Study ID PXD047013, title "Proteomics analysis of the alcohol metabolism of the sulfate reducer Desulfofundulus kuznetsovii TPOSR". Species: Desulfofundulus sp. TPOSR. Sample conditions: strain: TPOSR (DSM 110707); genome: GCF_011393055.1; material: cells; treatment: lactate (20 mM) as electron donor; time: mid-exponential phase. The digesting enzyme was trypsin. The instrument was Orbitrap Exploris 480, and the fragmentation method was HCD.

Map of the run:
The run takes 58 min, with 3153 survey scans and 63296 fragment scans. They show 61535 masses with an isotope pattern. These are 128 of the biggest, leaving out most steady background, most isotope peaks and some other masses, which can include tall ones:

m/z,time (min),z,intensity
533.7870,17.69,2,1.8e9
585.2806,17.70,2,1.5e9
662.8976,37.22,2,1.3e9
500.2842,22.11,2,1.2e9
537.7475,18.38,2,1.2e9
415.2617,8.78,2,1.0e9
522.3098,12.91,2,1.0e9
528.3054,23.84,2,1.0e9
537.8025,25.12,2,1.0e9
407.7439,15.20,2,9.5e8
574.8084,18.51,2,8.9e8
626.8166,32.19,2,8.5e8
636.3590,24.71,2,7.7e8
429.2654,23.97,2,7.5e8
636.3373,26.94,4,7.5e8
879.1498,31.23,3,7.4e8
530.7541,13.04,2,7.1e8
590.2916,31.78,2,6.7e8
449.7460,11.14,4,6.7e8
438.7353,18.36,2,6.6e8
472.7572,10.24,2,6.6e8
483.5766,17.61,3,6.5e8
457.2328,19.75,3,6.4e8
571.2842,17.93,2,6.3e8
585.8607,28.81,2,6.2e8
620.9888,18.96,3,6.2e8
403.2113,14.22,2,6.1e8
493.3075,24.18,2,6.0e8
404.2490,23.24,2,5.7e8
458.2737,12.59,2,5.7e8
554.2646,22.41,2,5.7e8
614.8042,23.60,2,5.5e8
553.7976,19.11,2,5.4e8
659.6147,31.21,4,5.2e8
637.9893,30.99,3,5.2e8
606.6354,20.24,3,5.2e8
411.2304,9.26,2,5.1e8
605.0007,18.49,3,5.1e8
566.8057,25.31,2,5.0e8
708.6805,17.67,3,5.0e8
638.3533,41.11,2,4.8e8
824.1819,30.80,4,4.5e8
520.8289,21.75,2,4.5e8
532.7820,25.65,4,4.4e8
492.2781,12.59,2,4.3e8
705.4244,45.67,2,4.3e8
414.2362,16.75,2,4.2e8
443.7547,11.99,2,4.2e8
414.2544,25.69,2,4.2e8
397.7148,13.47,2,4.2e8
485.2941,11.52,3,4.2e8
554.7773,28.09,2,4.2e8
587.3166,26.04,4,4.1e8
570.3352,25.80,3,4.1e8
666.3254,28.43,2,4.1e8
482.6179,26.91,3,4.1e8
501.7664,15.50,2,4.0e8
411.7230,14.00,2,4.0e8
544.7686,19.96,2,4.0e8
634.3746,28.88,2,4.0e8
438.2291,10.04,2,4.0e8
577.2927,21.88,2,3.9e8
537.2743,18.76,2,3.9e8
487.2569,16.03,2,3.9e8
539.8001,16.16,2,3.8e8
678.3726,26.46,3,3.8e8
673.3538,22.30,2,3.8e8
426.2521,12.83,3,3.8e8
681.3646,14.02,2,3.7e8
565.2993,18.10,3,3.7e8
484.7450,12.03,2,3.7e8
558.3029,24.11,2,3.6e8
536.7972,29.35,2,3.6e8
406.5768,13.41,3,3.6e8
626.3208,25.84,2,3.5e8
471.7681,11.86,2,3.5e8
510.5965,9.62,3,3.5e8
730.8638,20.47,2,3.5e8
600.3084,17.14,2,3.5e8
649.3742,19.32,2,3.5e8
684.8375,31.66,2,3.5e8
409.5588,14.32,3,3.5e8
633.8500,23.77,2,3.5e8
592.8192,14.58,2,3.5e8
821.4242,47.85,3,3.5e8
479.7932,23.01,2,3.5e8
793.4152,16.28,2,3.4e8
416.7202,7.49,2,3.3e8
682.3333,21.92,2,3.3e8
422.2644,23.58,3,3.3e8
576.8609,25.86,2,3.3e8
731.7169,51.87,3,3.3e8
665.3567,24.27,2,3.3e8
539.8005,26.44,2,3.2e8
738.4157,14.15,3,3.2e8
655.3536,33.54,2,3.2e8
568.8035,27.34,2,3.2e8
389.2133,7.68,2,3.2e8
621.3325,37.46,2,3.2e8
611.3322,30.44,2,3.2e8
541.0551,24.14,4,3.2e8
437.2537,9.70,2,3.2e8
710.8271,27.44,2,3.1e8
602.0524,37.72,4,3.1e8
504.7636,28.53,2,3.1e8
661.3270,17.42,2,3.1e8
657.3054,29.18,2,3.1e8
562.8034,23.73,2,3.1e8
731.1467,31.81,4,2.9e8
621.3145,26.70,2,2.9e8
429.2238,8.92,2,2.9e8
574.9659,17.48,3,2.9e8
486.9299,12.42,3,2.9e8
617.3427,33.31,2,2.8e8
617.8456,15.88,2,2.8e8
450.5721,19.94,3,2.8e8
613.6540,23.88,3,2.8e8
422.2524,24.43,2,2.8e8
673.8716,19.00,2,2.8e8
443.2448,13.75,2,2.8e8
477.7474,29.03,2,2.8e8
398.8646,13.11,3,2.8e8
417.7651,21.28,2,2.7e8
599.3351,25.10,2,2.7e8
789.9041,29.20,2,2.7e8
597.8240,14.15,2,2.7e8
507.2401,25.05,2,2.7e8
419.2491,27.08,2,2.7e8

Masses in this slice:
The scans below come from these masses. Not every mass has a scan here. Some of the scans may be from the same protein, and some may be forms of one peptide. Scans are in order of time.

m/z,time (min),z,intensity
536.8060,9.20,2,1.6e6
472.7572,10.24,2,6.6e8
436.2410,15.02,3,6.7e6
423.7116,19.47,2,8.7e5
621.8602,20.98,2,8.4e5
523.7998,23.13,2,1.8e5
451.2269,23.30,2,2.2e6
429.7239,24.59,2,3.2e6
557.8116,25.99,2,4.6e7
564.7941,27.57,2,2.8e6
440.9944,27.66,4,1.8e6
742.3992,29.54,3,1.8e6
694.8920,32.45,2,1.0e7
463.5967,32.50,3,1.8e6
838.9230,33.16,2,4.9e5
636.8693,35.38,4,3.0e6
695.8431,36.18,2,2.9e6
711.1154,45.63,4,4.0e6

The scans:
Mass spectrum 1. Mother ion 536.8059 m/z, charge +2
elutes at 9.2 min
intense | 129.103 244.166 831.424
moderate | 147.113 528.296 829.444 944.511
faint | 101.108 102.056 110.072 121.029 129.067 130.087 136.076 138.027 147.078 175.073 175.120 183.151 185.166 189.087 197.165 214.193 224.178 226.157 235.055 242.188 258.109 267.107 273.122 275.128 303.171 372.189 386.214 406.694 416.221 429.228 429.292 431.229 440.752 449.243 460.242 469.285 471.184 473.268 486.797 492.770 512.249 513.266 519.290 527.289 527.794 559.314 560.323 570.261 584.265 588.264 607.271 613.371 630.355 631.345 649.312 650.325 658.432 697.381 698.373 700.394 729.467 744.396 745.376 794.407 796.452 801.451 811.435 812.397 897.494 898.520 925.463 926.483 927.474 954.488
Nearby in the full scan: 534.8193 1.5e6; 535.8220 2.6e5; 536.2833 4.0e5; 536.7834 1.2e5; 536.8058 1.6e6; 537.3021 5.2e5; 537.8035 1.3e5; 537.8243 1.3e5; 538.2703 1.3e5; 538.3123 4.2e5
Peptide matches:
1) KISNAVSEPK [0.99]
Ions assigned:
101.11	a1
102.06	E immonium
129.10	y1-H2O
130.09	y1-NH3
147.11	y1
214.19	a2
224.18	b2-H2O
226.16	y2-H2O
242.19	b2
244.17	y2
273.12	internal SNA
372.19	internal SNAV
416.22	y8²⁺
460.24	y4
527.79	parent-H2O²⁺
528.30	parent-NH3²⁺
559.31	y5
613.37	b6
630.36	y6
700.39	b7
744.40	y7
801.45	a8
811.44	b8-H2O
829.44	b8
831.42	y8
927.47	y9-NH3
944.51	y9

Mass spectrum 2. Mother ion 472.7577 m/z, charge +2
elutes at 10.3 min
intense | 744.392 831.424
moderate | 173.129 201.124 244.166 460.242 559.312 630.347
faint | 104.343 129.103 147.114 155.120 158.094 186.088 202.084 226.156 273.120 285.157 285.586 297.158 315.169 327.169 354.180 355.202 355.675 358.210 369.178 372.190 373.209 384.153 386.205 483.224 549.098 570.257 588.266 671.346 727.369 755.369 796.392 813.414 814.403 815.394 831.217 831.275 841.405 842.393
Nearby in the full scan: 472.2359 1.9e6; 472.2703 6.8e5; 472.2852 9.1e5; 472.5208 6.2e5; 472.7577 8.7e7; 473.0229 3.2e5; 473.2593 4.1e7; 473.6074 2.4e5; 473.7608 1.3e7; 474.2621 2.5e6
Relative to scan 1, this peptide measures about 128.10 Da lighter. Recurring here: that scan's y1, y2, y4, y5, y6, y7 and y8.
Peptide matches:
1) ISNAVSEPK [0.99]
Ions assigned:
129.10	y1-H2O
147.11	y1
158.09	internal NA-CO
173.13	a2
186.09	internal NA
201.12	b2
202.08	internal SN
226.16	y2-H2O
244.17	y2
273.12	internal SNA
285.16	internal NAV
297.16	b3-H2O
315.17	b3
355.20	y3-H2O
358.21	a4
369.18	b4-NH3
372.19	internal SNAV
373.21	y3
386.21	b4
460.24	y4
559.31	y5
630.35	y6
727.37	y7-NH3
744.39	y7
813.41	y8-H2O
814.40	y8-NH3
831.42	y8

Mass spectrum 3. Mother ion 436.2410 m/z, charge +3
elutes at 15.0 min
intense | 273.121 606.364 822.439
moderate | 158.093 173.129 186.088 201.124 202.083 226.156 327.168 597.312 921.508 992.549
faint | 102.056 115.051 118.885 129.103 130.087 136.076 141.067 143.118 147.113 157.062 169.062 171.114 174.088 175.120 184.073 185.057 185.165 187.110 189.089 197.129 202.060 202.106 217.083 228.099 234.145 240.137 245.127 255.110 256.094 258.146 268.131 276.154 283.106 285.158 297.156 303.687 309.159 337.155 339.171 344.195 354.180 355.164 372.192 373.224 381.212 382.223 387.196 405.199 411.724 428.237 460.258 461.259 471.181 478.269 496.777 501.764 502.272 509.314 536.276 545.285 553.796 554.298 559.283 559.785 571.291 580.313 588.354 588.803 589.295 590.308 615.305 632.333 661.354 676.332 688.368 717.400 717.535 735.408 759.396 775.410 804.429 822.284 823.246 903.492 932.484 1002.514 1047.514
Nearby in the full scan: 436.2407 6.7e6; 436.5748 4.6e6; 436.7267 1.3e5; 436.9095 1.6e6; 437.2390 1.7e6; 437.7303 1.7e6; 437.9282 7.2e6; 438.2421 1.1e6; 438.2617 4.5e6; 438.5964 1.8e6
Against scan 2, this peptide measures about 362.20 Da heavier. Shared peaks include that scan's b2 and y1. Moved by the same mass: scan 2's y2 to 606.36 (y5 here), y3 to 735.41 (y6 here), y4 to 822.44 (y7 here), y5 to 921.51 (y8 here), y6 to 992.55 (y9 here).
Peptide matches:
1) ISNAVSEPKFSK [0.99]
Ions assigned:
102.06	E immonium
129.10	y1-H2O
130.09	y1-NH3
143.12	internal AV-CO
147.11	y1
158.09	internal NA-CO
171.11	internal AV
173.13	a2
174.09	internal SN-CO
184.07	internal SN-H2O
186.09	internal NA
187.11	internal VS
189.09	internal SE-CO
201.12	b2
202.08	internal SN
217.08	internal SE
226.16	internal PK
234.15	y2
240.14	internal AVS-H2O
255.11	internal SNA-H2O
258.15	internal AVS
273.12	internal SNA
285.16	internal NAV
297.16	b3-H2O
303.69	y5²⁺
372.19	internal SNAV
373.22	internal PKF
381.21	y3
411.72	y7²⁺
460.26	internal PKFS
461.26	y8²⁺
496.78	y9²⁺
502.27	internal EPKF
509.31	y4
545.29	y10-NH3²⁺
553.80	y10²⁺
554.30	b6-H2O
588.35	y5-H2O
588.80	y11-NH3²⁺
597.31	y11²⁺
606.36	y5
717.40	y6-H2O
735.41	y6
804.43	y7-H2O
822.44	y7
903.49	y8-H2O
921.51	y8
992.55	y9

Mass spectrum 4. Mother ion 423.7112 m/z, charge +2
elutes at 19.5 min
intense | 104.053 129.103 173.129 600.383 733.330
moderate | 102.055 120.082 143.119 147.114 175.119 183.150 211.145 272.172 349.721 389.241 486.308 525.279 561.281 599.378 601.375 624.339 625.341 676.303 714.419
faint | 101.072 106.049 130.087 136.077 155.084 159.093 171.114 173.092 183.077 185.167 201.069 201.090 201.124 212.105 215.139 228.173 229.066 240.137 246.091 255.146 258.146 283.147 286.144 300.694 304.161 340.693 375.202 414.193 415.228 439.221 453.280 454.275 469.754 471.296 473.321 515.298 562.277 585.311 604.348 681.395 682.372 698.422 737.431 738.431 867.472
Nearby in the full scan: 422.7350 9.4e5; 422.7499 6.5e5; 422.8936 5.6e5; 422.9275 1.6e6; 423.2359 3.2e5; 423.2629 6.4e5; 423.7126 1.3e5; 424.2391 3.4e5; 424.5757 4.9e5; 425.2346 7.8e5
Peptide matches:
1) LGDWAER [0.99]
Ions assigned:
102.06	E immonium
143.12	a2
159.09	W immonium
171.11	b2
175.12	y1
258.15	a3
286.14	b3
304.16	y2
375.20	y3
561.28	y4
676.30	y5
733.33	y6

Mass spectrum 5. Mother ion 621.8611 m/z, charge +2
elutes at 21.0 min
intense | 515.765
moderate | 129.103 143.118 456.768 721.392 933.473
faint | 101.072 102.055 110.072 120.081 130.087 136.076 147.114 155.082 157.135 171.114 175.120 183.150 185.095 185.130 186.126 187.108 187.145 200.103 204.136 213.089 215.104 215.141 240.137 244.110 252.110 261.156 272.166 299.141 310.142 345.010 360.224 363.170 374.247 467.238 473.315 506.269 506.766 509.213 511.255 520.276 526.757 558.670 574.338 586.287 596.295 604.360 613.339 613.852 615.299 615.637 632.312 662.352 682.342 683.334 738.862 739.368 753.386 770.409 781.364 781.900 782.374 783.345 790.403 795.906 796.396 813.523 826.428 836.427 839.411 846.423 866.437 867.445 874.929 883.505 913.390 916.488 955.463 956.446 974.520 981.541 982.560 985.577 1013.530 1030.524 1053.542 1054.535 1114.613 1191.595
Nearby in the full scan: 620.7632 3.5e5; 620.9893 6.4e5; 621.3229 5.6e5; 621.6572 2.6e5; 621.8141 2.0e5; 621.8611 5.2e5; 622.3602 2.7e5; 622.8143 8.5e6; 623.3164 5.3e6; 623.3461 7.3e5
Peptide matches:
1) KEGDGVAILVGGK [0.99]
Ions assigned:
102.06	E immonium
129.10	y1-H2O
130.09	y1-NH3
147.11	y1
186.13	y2-H2O
187.11	y2-NH3
204.14	y2
240.14	b2-H2O
261.16	y3
360.22	y4
473.32	y5
586.29	b6
613.34	parent-NH3²⁺
753.39	b8-NH3
770.41	b8
813.52	y9
883.51	b9
982.56	b10
985.58	y11
1114.61	y12

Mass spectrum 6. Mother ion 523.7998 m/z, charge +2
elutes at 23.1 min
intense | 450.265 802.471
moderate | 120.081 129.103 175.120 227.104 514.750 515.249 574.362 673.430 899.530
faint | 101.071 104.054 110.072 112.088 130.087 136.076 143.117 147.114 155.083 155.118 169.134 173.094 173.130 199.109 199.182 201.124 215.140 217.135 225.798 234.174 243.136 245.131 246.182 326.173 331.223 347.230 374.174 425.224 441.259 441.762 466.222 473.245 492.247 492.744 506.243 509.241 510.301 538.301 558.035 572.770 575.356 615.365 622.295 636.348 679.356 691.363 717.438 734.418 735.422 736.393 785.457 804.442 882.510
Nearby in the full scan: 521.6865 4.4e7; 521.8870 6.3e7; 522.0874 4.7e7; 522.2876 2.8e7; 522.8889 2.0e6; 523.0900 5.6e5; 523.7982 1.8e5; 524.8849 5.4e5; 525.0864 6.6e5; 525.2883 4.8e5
Peptide matches:
1) FPEVVQTVK [0.99]
Ions assigned:
101.07	Q immonium
120.08	F immonium
129.10	y1-H2O
130.09	y1-NH3
147.11	y1
173.13	internal TV-CO
199.11	internal PE-CO
201.12	internal TV
217.14	a2
227.10	internal PE
245.13	b2
246.18	y2
326.17	internal PEV
347.23	y3
374.17	b3
441.26	y8-H2O²⁺
441.76	y8-NH3²⁺
450.27	y8²⁺
473.25	b4
574.36	y5
673.43	y6
785.46	y7-NH3
802.47	y7
882.51	y8-NH3
899.53	y8

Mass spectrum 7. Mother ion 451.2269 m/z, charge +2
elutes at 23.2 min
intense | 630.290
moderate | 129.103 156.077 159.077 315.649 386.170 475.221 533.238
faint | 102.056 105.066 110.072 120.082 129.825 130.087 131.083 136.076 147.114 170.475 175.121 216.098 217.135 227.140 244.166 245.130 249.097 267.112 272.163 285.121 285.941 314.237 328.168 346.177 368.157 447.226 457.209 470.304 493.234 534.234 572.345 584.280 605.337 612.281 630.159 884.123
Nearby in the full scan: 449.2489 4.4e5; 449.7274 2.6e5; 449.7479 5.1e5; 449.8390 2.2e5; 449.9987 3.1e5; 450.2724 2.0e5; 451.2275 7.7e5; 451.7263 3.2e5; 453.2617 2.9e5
Peptide matches:
1) TGIPFTEH [0.99]
Ions assigned:
102.06	E immonium
110.07	H immonium
120.08	F immonium
131.08	a2
156.08	y1
159.08	b2
217.14	internal PF-CO
244.17	a3
245.13	internal PF
267.11	y2-H2O
272.16	b3
285.12	y2
315.65	y5²⁺
328.17	internal PFT-H2O
346.18	internal PFT
368.16	y3-H2O
386.17	y3
475.22	internal PFTE
533.24	y4
612.28	y5-H2O
630.29	y5

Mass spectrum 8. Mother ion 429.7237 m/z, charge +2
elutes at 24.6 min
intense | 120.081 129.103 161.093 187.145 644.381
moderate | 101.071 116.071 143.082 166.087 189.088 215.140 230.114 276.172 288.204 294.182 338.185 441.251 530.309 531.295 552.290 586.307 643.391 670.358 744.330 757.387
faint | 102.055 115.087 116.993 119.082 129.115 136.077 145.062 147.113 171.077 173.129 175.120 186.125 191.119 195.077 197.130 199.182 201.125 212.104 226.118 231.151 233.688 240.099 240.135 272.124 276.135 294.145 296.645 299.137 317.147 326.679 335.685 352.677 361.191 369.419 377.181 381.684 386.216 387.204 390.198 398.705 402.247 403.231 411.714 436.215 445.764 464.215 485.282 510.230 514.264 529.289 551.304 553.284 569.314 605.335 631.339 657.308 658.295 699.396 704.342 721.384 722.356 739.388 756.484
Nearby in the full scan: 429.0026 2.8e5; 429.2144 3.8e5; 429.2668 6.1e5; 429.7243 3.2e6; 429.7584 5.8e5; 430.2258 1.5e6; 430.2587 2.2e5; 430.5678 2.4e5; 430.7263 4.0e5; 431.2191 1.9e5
Peptide matches:
1) TSTQFKF [0.99]
Ions assigned:
101.07	Q immonium
120.08	F immonium
161.09	a2
166.09	y1
171.08	b2-H2O
189.09	b2
272.12	b3-H2O
276.17	y2-H2O
294.18	y2
299.14	internal STQ-H2O
317.15	internal STQ
326.68	y5-H2O²⁺
335.69	y5²⁺
377.18	internal TQF
441.25	y3
464.22	internal STQF
569.31	y4
670.36	y5
757.39	y6

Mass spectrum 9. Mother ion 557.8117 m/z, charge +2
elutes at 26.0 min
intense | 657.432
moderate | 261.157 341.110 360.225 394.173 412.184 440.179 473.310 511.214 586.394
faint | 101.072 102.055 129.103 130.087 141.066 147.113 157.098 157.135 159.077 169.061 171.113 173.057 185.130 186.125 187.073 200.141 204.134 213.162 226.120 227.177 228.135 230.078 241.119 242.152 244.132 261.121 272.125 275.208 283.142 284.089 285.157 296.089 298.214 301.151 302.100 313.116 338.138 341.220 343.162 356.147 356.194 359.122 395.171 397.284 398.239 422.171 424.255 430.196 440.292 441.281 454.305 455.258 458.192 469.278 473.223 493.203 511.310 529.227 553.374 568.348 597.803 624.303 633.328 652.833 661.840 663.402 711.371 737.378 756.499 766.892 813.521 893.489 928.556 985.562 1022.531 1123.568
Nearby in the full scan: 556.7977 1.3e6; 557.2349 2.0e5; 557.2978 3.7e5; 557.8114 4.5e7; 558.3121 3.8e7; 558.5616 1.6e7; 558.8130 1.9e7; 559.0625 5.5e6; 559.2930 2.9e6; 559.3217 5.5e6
Compared with scan 5, this peptide measures about 128.10 Da lighter. The peaks in common include that scan's y1, y2, y3, y4, y5, y9 and y11. Shifted by that mass: scan 5's b6 to 458.19 (b5 here).
Peptide matches:
1) EGDGVAILVGGK [0.99]
Ions assigned:
102.06	a1
129.10	y1-H2O
130.09	y1-NH3
147.11	y1
157.10	internal GV
159.08	a2
169.06	b2-H2O
171.11	internal VA
173.06	internal GD
186.13	y2-H2O
187.07	b2
204.13	y2
213.16	internal LV
227.18	internal IL
228.14	internal GVA
230.08	internal GDG
244.13	y3-NH3
261.16	y3
272.13	internal DGV
284.09	b3-H2O
298.21	internal AIL
302.10	b3
341.11	b4-H2O
341.22	internal GVAI
343.16	internal DGVA
359.12	b4
360.23	y4
397.28	internal VAIL
430.20	a5
440.18	b5-H2O
458.19	b5
473.31	y5
511.21	b6-H2O
529.23	b6
586.39	y6
624.30	b7-H2O
657.43	y7
737.38	b8-H2O
756.50	y8
813.52	y9
928.56	y10
985.56	y11
Likely also present: LAGGVAVIQVGAATETEMKEKK [z=4] - b2 185.13, b3 242.15, y2 275.21, b5 398.24, b6 469.28, b7 568.35, y9 1123.57

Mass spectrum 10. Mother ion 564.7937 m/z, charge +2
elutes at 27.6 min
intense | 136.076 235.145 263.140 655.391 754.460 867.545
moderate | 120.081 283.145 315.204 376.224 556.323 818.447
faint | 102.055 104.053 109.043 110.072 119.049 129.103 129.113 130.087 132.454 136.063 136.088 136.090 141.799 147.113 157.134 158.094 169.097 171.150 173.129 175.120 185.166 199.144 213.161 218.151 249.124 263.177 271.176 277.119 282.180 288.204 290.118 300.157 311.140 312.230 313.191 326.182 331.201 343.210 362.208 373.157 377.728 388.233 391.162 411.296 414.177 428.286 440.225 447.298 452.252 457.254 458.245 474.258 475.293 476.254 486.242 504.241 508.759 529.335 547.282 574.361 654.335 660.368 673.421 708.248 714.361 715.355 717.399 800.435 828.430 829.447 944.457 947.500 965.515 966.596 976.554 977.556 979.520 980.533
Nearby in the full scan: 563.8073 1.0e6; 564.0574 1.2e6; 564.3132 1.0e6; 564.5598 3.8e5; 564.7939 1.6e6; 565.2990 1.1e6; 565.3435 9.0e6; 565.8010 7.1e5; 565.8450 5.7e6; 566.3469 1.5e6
Peptide matches:
1) YFTGMTLPAK [0.99]
Ions assigned:
104.05	M immonium
120.08	F immonium
129.10	y1-H2O
130.09	y1-NH3
136.08	Y immonium
147.11	y1
218.15	y2
282.18	internal LPA
283.15	a2
290.12	internal TGM
311.14	b2
315.20	y3
428.29	y4
474.26	y9-H2O²⁺
529.34	y5
717.40	y7
800.44	y8-H2O
818.45	y8
947.50	y9-H2O
965.52	y9

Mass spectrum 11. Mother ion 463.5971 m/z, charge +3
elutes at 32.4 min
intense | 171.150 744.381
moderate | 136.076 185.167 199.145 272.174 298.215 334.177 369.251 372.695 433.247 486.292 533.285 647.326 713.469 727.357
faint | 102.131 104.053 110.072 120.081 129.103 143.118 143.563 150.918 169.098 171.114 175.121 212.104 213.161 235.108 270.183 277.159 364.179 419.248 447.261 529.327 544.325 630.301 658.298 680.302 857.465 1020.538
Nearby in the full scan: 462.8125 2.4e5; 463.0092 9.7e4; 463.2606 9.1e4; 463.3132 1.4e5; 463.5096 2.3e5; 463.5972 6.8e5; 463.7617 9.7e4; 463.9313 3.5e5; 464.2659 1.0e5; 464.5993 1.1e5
Peptide matches:
1) VVVAYLPNNFPR [0.99]
Ions assigned:
120.08	F immonium
136.08	Y immonium
143.12	internal VA-CO
171.11	internal VA
171.15	a2
175.12	y1
199.15	b2
212.10	internal PN
235.11	internal AY
270.18	internal VVA
272.17	y2
298.22	b3
334.18	internal VAY
364.18	y6-NH3²⁺
369.25	b4
372.70	y6²⁺
419.25	y3
433.25	internal VVAY
447.26	internal VAYL
533.29	y4
630.30	y5-NH3
647.33	y5
727.36	y6-NH3
744.38	y6
857.47	y7
1020.54	y8

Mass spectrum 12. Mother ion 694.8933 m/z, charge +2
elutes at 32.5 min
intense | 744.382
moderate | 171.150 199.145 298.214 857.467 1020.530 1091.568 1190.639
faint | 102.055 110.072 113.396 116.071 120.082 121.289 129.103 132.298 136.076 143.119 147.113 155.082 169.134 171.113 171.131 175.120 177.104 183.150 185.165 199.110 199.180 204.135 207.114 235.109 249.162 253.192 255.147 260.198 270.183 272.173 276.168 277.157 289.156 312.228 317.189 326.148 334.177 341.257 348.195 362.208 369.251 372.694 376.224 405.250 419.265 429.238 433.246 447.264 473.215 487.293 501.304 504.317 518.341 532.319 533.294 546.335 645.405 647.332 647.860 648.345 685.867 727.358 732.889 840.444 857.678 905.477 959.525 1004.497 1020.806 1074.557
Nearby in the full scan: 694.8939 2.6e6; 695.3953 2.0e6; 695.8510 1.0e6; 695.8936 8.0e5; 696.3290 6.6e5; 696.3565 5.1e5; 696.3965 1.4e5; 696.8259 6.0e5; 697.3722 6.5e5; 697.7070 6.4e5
Same neutral mass as scan 11, in a different charge state and at about the same time. Shared peaks include scan 11's b4, y1, y2, y5, y6, y6²⁺, y7 and y8.
Peptide matches:
1) VVVAYLPNNFPR [0.99]
Ions assigned:
120.08	F immonium
136.08	Y immonium
143.12	internal VA-CO
171.11	internal VA
171.15	a2
175.12	y1
199.15	b2
207.11	internal AY-CO
235.11	internal AY
249.16	internal YL-CO
255.15	y2-NH3
270.18	internal VVA
272.17	y2
277.16	internal YL
298.21	b3
326.15	internal PNN
334.18	internal VAY
341.26	a4
348.20	internal AYL
369.25	b4
372.69	y6²⁺
429.24	y7²⁺
433.25	internal VVAY
447.26	internal VAYL
473.22	internal PNNF
504.32	a5
532.32	b5
645.41	b6
647.33	y5
727.36	y6-NH3
744.38	y6
840.44	y7-NH3
857.47	y7
1020.53	y8
1091.57	y9
1190.64	y10

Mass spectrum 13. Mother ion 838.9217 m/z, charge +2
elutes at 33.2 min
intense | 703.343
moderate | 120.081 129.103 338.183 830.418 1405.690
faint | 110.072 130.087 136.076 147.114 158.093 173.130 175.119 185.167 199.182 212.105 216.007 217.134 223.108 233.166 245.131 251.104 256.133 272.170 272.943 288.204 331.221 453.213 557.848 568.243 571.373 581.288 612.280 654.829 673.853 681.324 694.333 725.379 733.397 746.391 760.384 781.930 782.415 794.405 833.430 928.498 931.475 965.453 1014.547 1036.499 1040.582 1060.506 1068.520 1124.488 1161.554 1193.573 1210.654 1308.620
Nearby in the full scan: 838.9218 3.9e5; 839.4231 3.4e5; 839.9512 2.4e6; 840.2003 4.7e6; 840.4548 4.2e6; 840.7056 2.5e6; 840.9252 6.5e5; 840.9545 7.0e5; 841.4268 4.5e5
Compared with scan 7, this peptide measures about 775.39 Da heavier. Shifted by that mass: that scan's y1 to 931.48 (y7 here), y2 to 1060.51 (y8 here), y3 to 1161.55 (y9 here), y4 to 1308.62 (y10 here), y5 to 1405.69 (y11 here).
Peptide matches:
1) TGIPFTEHLIDDYR [0.99]
Ions assigned:
110.07	H immonium
120.08	F immonium
136.08	Y immonium
158.09	y1-NH3
175.12	y1
217.13	internal PF-CO
245.13	internal PF
338.18	y2
453.21	y3
568.24	y4
581.29	y9²⁺
612.28	internal PFTEH
681.32	y5
694.33	y11-H2O²⁺
703.34	y11²⁺
794.41	y6
830.42	parent-NH3²⁺
931.48	y7
1060.51	y8
1161.55	y9
1308.62	y10
1405.69	y11

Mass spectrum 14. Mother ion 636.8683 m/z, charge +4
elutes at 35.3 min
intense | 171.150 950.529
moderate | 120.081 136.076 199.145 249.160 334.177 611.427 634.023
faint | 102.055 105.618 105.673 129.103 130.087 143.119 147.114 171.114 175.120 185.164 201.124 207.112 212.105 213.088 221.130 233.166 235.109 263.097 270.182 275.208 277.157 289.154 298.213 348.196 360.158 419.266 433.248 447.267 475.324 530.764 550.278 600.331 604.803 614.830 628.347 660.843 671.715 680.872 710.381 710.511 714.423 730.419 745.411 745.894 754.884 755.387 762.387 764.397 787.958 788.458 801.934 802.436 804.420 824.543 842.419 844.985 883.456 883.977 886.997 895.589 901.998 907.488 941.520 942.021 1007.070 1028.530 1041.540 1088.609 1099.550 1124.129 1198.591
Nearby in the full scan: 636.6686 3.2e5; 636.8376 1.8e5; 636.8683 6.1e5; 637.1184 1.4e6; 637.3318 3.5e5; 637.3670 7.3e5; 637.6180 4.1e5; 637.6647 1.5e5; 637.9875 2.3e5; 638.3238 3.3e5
Against scan 12, the neutral mass is about 1155.67 Da heavier. Shared peaks include that scan's b2 and b3. Shifted by that mass, divided by the ion's charge: that scan's y6²⁺ to 950.53 (y16²⁺ here), y7²⁺ to 1007.07 (y17²⁺ here).
Peptide matches:
1) VVVAYLPNNFPRFPEVVQTVKK [0.99]
Ions assigned:
102.06	E immonium
120.08	F immonium
129.10	y1-H2O
130.09	y1-NH3
136.08	Y immonium
143.12	internal VA-CO
147.11	y1
171.11	internal VA
171.15	a2
199.15	b2
201.12	internal TV
207.11	internal AY-CO
212.11	internal PN
235.11	internal AY
249.16	internal YL-CO
270.18	internal VVA
275.21	y2
277.16	internal YL
298.21	b3
334.18	internal VAY
433.25	internal VVAY
475.32	y4
634.02	y16³⁺
671.72	y17³⁺
714.42	y12²⁺
787.96	y13²⁺
788.46	y13²⁺ M+1
844.99	y14²⁺
902.00	y15²⁺
941.52	y16-H2O²⁺
942.02	y16-NH3²⁺
950.53	y16²⁺
1007.07	y17²⁺
1088.61	y18²⁺
1124.13	y19²⁺

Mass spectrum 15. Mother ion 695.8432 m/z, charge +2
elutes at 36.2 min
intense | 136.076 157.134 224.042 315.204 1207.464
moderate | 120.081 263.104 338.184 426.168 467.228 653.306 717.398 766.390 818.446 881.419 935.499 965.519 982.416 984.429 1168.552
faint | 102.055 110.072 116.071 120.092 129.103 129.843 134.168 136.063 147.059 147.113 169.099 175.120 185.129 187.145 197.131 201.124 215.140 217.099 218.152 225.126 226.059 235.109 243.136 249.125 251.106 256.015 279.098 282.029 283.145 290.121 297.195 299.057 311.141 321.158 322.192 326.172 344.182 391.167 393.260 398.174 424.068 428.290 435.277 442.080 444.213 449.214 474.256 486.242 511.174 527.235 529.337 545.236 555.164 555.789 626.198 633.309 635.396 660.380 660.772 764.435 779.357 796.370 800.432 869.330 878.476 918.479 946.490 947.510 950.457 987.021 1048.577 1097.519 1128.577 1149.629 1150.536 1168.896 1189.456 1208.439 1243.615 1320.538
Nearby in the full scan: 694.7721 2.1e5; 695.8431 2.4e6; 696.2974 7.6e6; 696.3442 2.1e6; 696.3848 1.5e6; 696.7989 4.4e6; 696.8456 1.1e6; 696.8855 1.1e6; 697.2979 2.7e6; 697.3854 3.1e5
Compared with scan 10, this peptide measures about 262.10 Da heavier. The peaks in common include that scan's y1, y2, y3, y4, y5, y7, y8 and y9.
Peptide matches:
1) FDYFTGMTLPAK [0.99]
Ions assigned:
120.08	F immonium
129.10	y1-H2O
136.08	Y immonium
147.11	y1
201.12	y2-NH3
218.15	y2
235.11	a2
263.10	b2
297.20	y3-H2O
315.20	y3
391.17	internal TGMT
398.17	a3
426.17	b3
428.29	y4
474.26	y9-H2O²⁺
529.34	y5
555.79	y10-H2O²⁺
660.38	y6
717.40	y7
800.43	y8-H2O
818.45	y8
947.51	y9-H2O
965.52	y9
1128.58	y10
1243.62	y11

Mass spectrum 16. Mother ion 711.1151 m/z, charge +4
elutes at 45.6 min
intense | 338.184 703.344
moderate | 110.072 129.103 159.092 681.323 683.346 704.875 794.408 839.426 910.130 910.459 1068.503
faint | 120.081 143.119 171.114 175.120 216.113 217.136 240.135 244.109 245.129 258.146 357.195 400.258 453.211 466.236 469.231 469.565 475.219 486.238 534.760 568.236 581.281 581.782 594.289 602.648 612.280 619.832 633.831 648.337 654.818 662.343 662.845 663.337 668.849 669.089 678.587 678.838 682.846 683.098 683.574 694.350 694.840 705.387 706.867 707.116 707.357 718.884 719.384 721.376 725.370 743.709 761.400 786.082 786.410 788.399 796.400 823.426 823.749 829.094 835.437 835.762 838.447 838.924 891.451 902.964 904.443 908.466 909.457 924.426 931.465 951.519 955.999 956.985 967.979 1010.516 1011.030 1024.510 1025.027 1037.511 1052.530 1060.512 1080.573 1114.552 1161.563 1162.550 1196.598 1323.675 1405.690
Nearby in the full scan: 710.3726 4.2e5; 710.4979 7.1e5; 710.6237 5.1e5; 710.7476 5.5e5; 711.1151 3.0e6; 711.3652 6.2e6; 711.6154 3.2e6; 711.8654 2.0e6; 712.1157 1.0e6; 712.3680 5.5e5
Compared with scan 13, the neutral mass is about 1164.60 Da heavier. Recurring here: scan 13's y5, y6, y7, y8, y9, y9²⁺, y11 and y11²⁺.
Peptide matches:
1) IGWEKFFEKTGIPFTEHLIDDYR [0.99]
Ions assigned:
110.07	H immonium
120.08	F immonium
143.12	a2
159.09	W immonium
171.11	b2
175.12	y1
216.11	internal GW-CO
217.14	internal PF-CO
240.14	internal EK-H2O
244.11	internal GW
245.13	internal PF
258.15	internal EK
338.18	y2
357.20	b3
400.26	internal KTGI
453.21	y3
466.24	y7²⁺
469.23	y11³⁺
469.57	y11³⁺ M+1
475.22	internal PFTE
486.24	b4
568.24	y4
581.28	y9²⁺
612.28	internal PFTEH
633.83	b10²⁺
654.82	y10²⁺
662.34	b11²⁺
662.85	b11²⁺ M+1
681.32	y5
682.85	y22⁴⁺
683.10	y22⁴⁺ M+1
683.35	b17³⁺
694.35	y17³⁺
694.84	y11-NH3²⁺
703.34	y11²⁺
706.87	parent-NH3⁴⁺
707.12	parent-NH3⁴⁺ M+1
718.88	b12²⁺
719.38	b12²⁺ M+1
761.40	b6
786.08	y19³⁺
786.41	y19³⁺ M+1
788.40	y13²⁺
794.41	y6
829.09	y20³⁺
835.44	b21³⁺
838.92	y14²⁺
839.43	y14²⁺ M+1
902.96	y15²⁺
908.47	b7
910.13	y22³⁺
910.46	y22³⁺ M+1
931.47	y7
956.00	b16²⁺
1024.51	b17²⁺
1037.51	b8
1060.51	y8
1114.55	y18²⁺
1161.56	y9
1323.68	b11
1405.69	y11

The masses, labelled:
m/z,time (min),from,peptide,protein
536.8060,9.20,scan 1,KISNAVSEPK,Dissimilatory sulfite reductase beta subunit (A0A1M6DA33)
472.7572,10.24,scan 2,ISNAVSEPK,Dissimilatory sulfite reductase beta subunit (A0A1M6DA33)
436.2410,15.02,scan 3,ISNAVSEPKFSK,Dissimilatory sulfite reductase beta subunit (A0A1M6DA33)
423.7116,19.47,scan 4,LGDWAER,Dissimilatory sulfite reductase beta subunit (A0A1M6DA33)
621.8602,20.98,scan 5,KEGDGVAILVGGK,Dissimilatory sulfite reductase beta subunit (A0A1M6DA33)
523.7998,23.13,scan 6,FPEVVQTVK,Dissimilatory sulfite reductase beta subunit (A0A1M6DA33)
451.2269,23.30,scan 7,TGIPFTEH,Dissimilatory sulfite reductase beta subunit (A0A1M6DA33)
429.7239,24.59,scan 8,TSTQFKF,Dissimilatory sulfite reductase beta subunit (A0A1M6DA33)
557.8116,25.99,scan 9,EGDGVAILVGGK,Dissimilatory sulfite reductase beta subunit (A0A1M6DA33)
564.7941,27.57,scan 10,YFTGMTLPAK,Dissimilatory sulfite reductase beta subunit (A0A1M6DA33)
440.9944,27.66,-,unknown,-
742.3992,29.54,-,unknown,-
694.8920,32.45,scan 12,VVVAYLPNNFPR,Dissimilatory sulfite reductase beta subunit (A0A1M6DA33)
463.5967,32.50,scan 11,VVVAYLPNNFPR,Dissimilatory sulfite reductase beta subunit (A0A1M6DA33)
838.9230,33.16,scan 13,TGIPFTEHLIDDYR,Dissimilatory sulfite reductase beta subunit (A0A1M6DA33)
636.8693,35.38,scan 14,VVVAYLPNNFPRFPEVVQTVKK,Dissimilatory sulfite reductase beta subunit (A0A1M6DA33)
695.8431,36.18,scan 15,FDYFTGMTLPAK,Dissimilatory sulfite reductase beta subunit (A0A1M6DA33)
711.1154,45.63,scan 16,IGWEKFFEKTGIPFTEHLIDDYR,Dissimilatory sulfite reductase beta subunit (A0A1M6DA33)

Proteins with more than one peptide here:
- Scans 1, 2, 3, 4, 5, 6, 7, 8, 9, 10, 11, 12, 13, 14, 15 and 16: 15 peptides of Dissimilatory sulfite reductase beta subunit (SAMN02745219_00873, A0A1M6DA33, Desulfofundulus thermosubterraneus). These scans cover residues 173-184, 276-322, 337-366 and 374-380 of its 395 residues.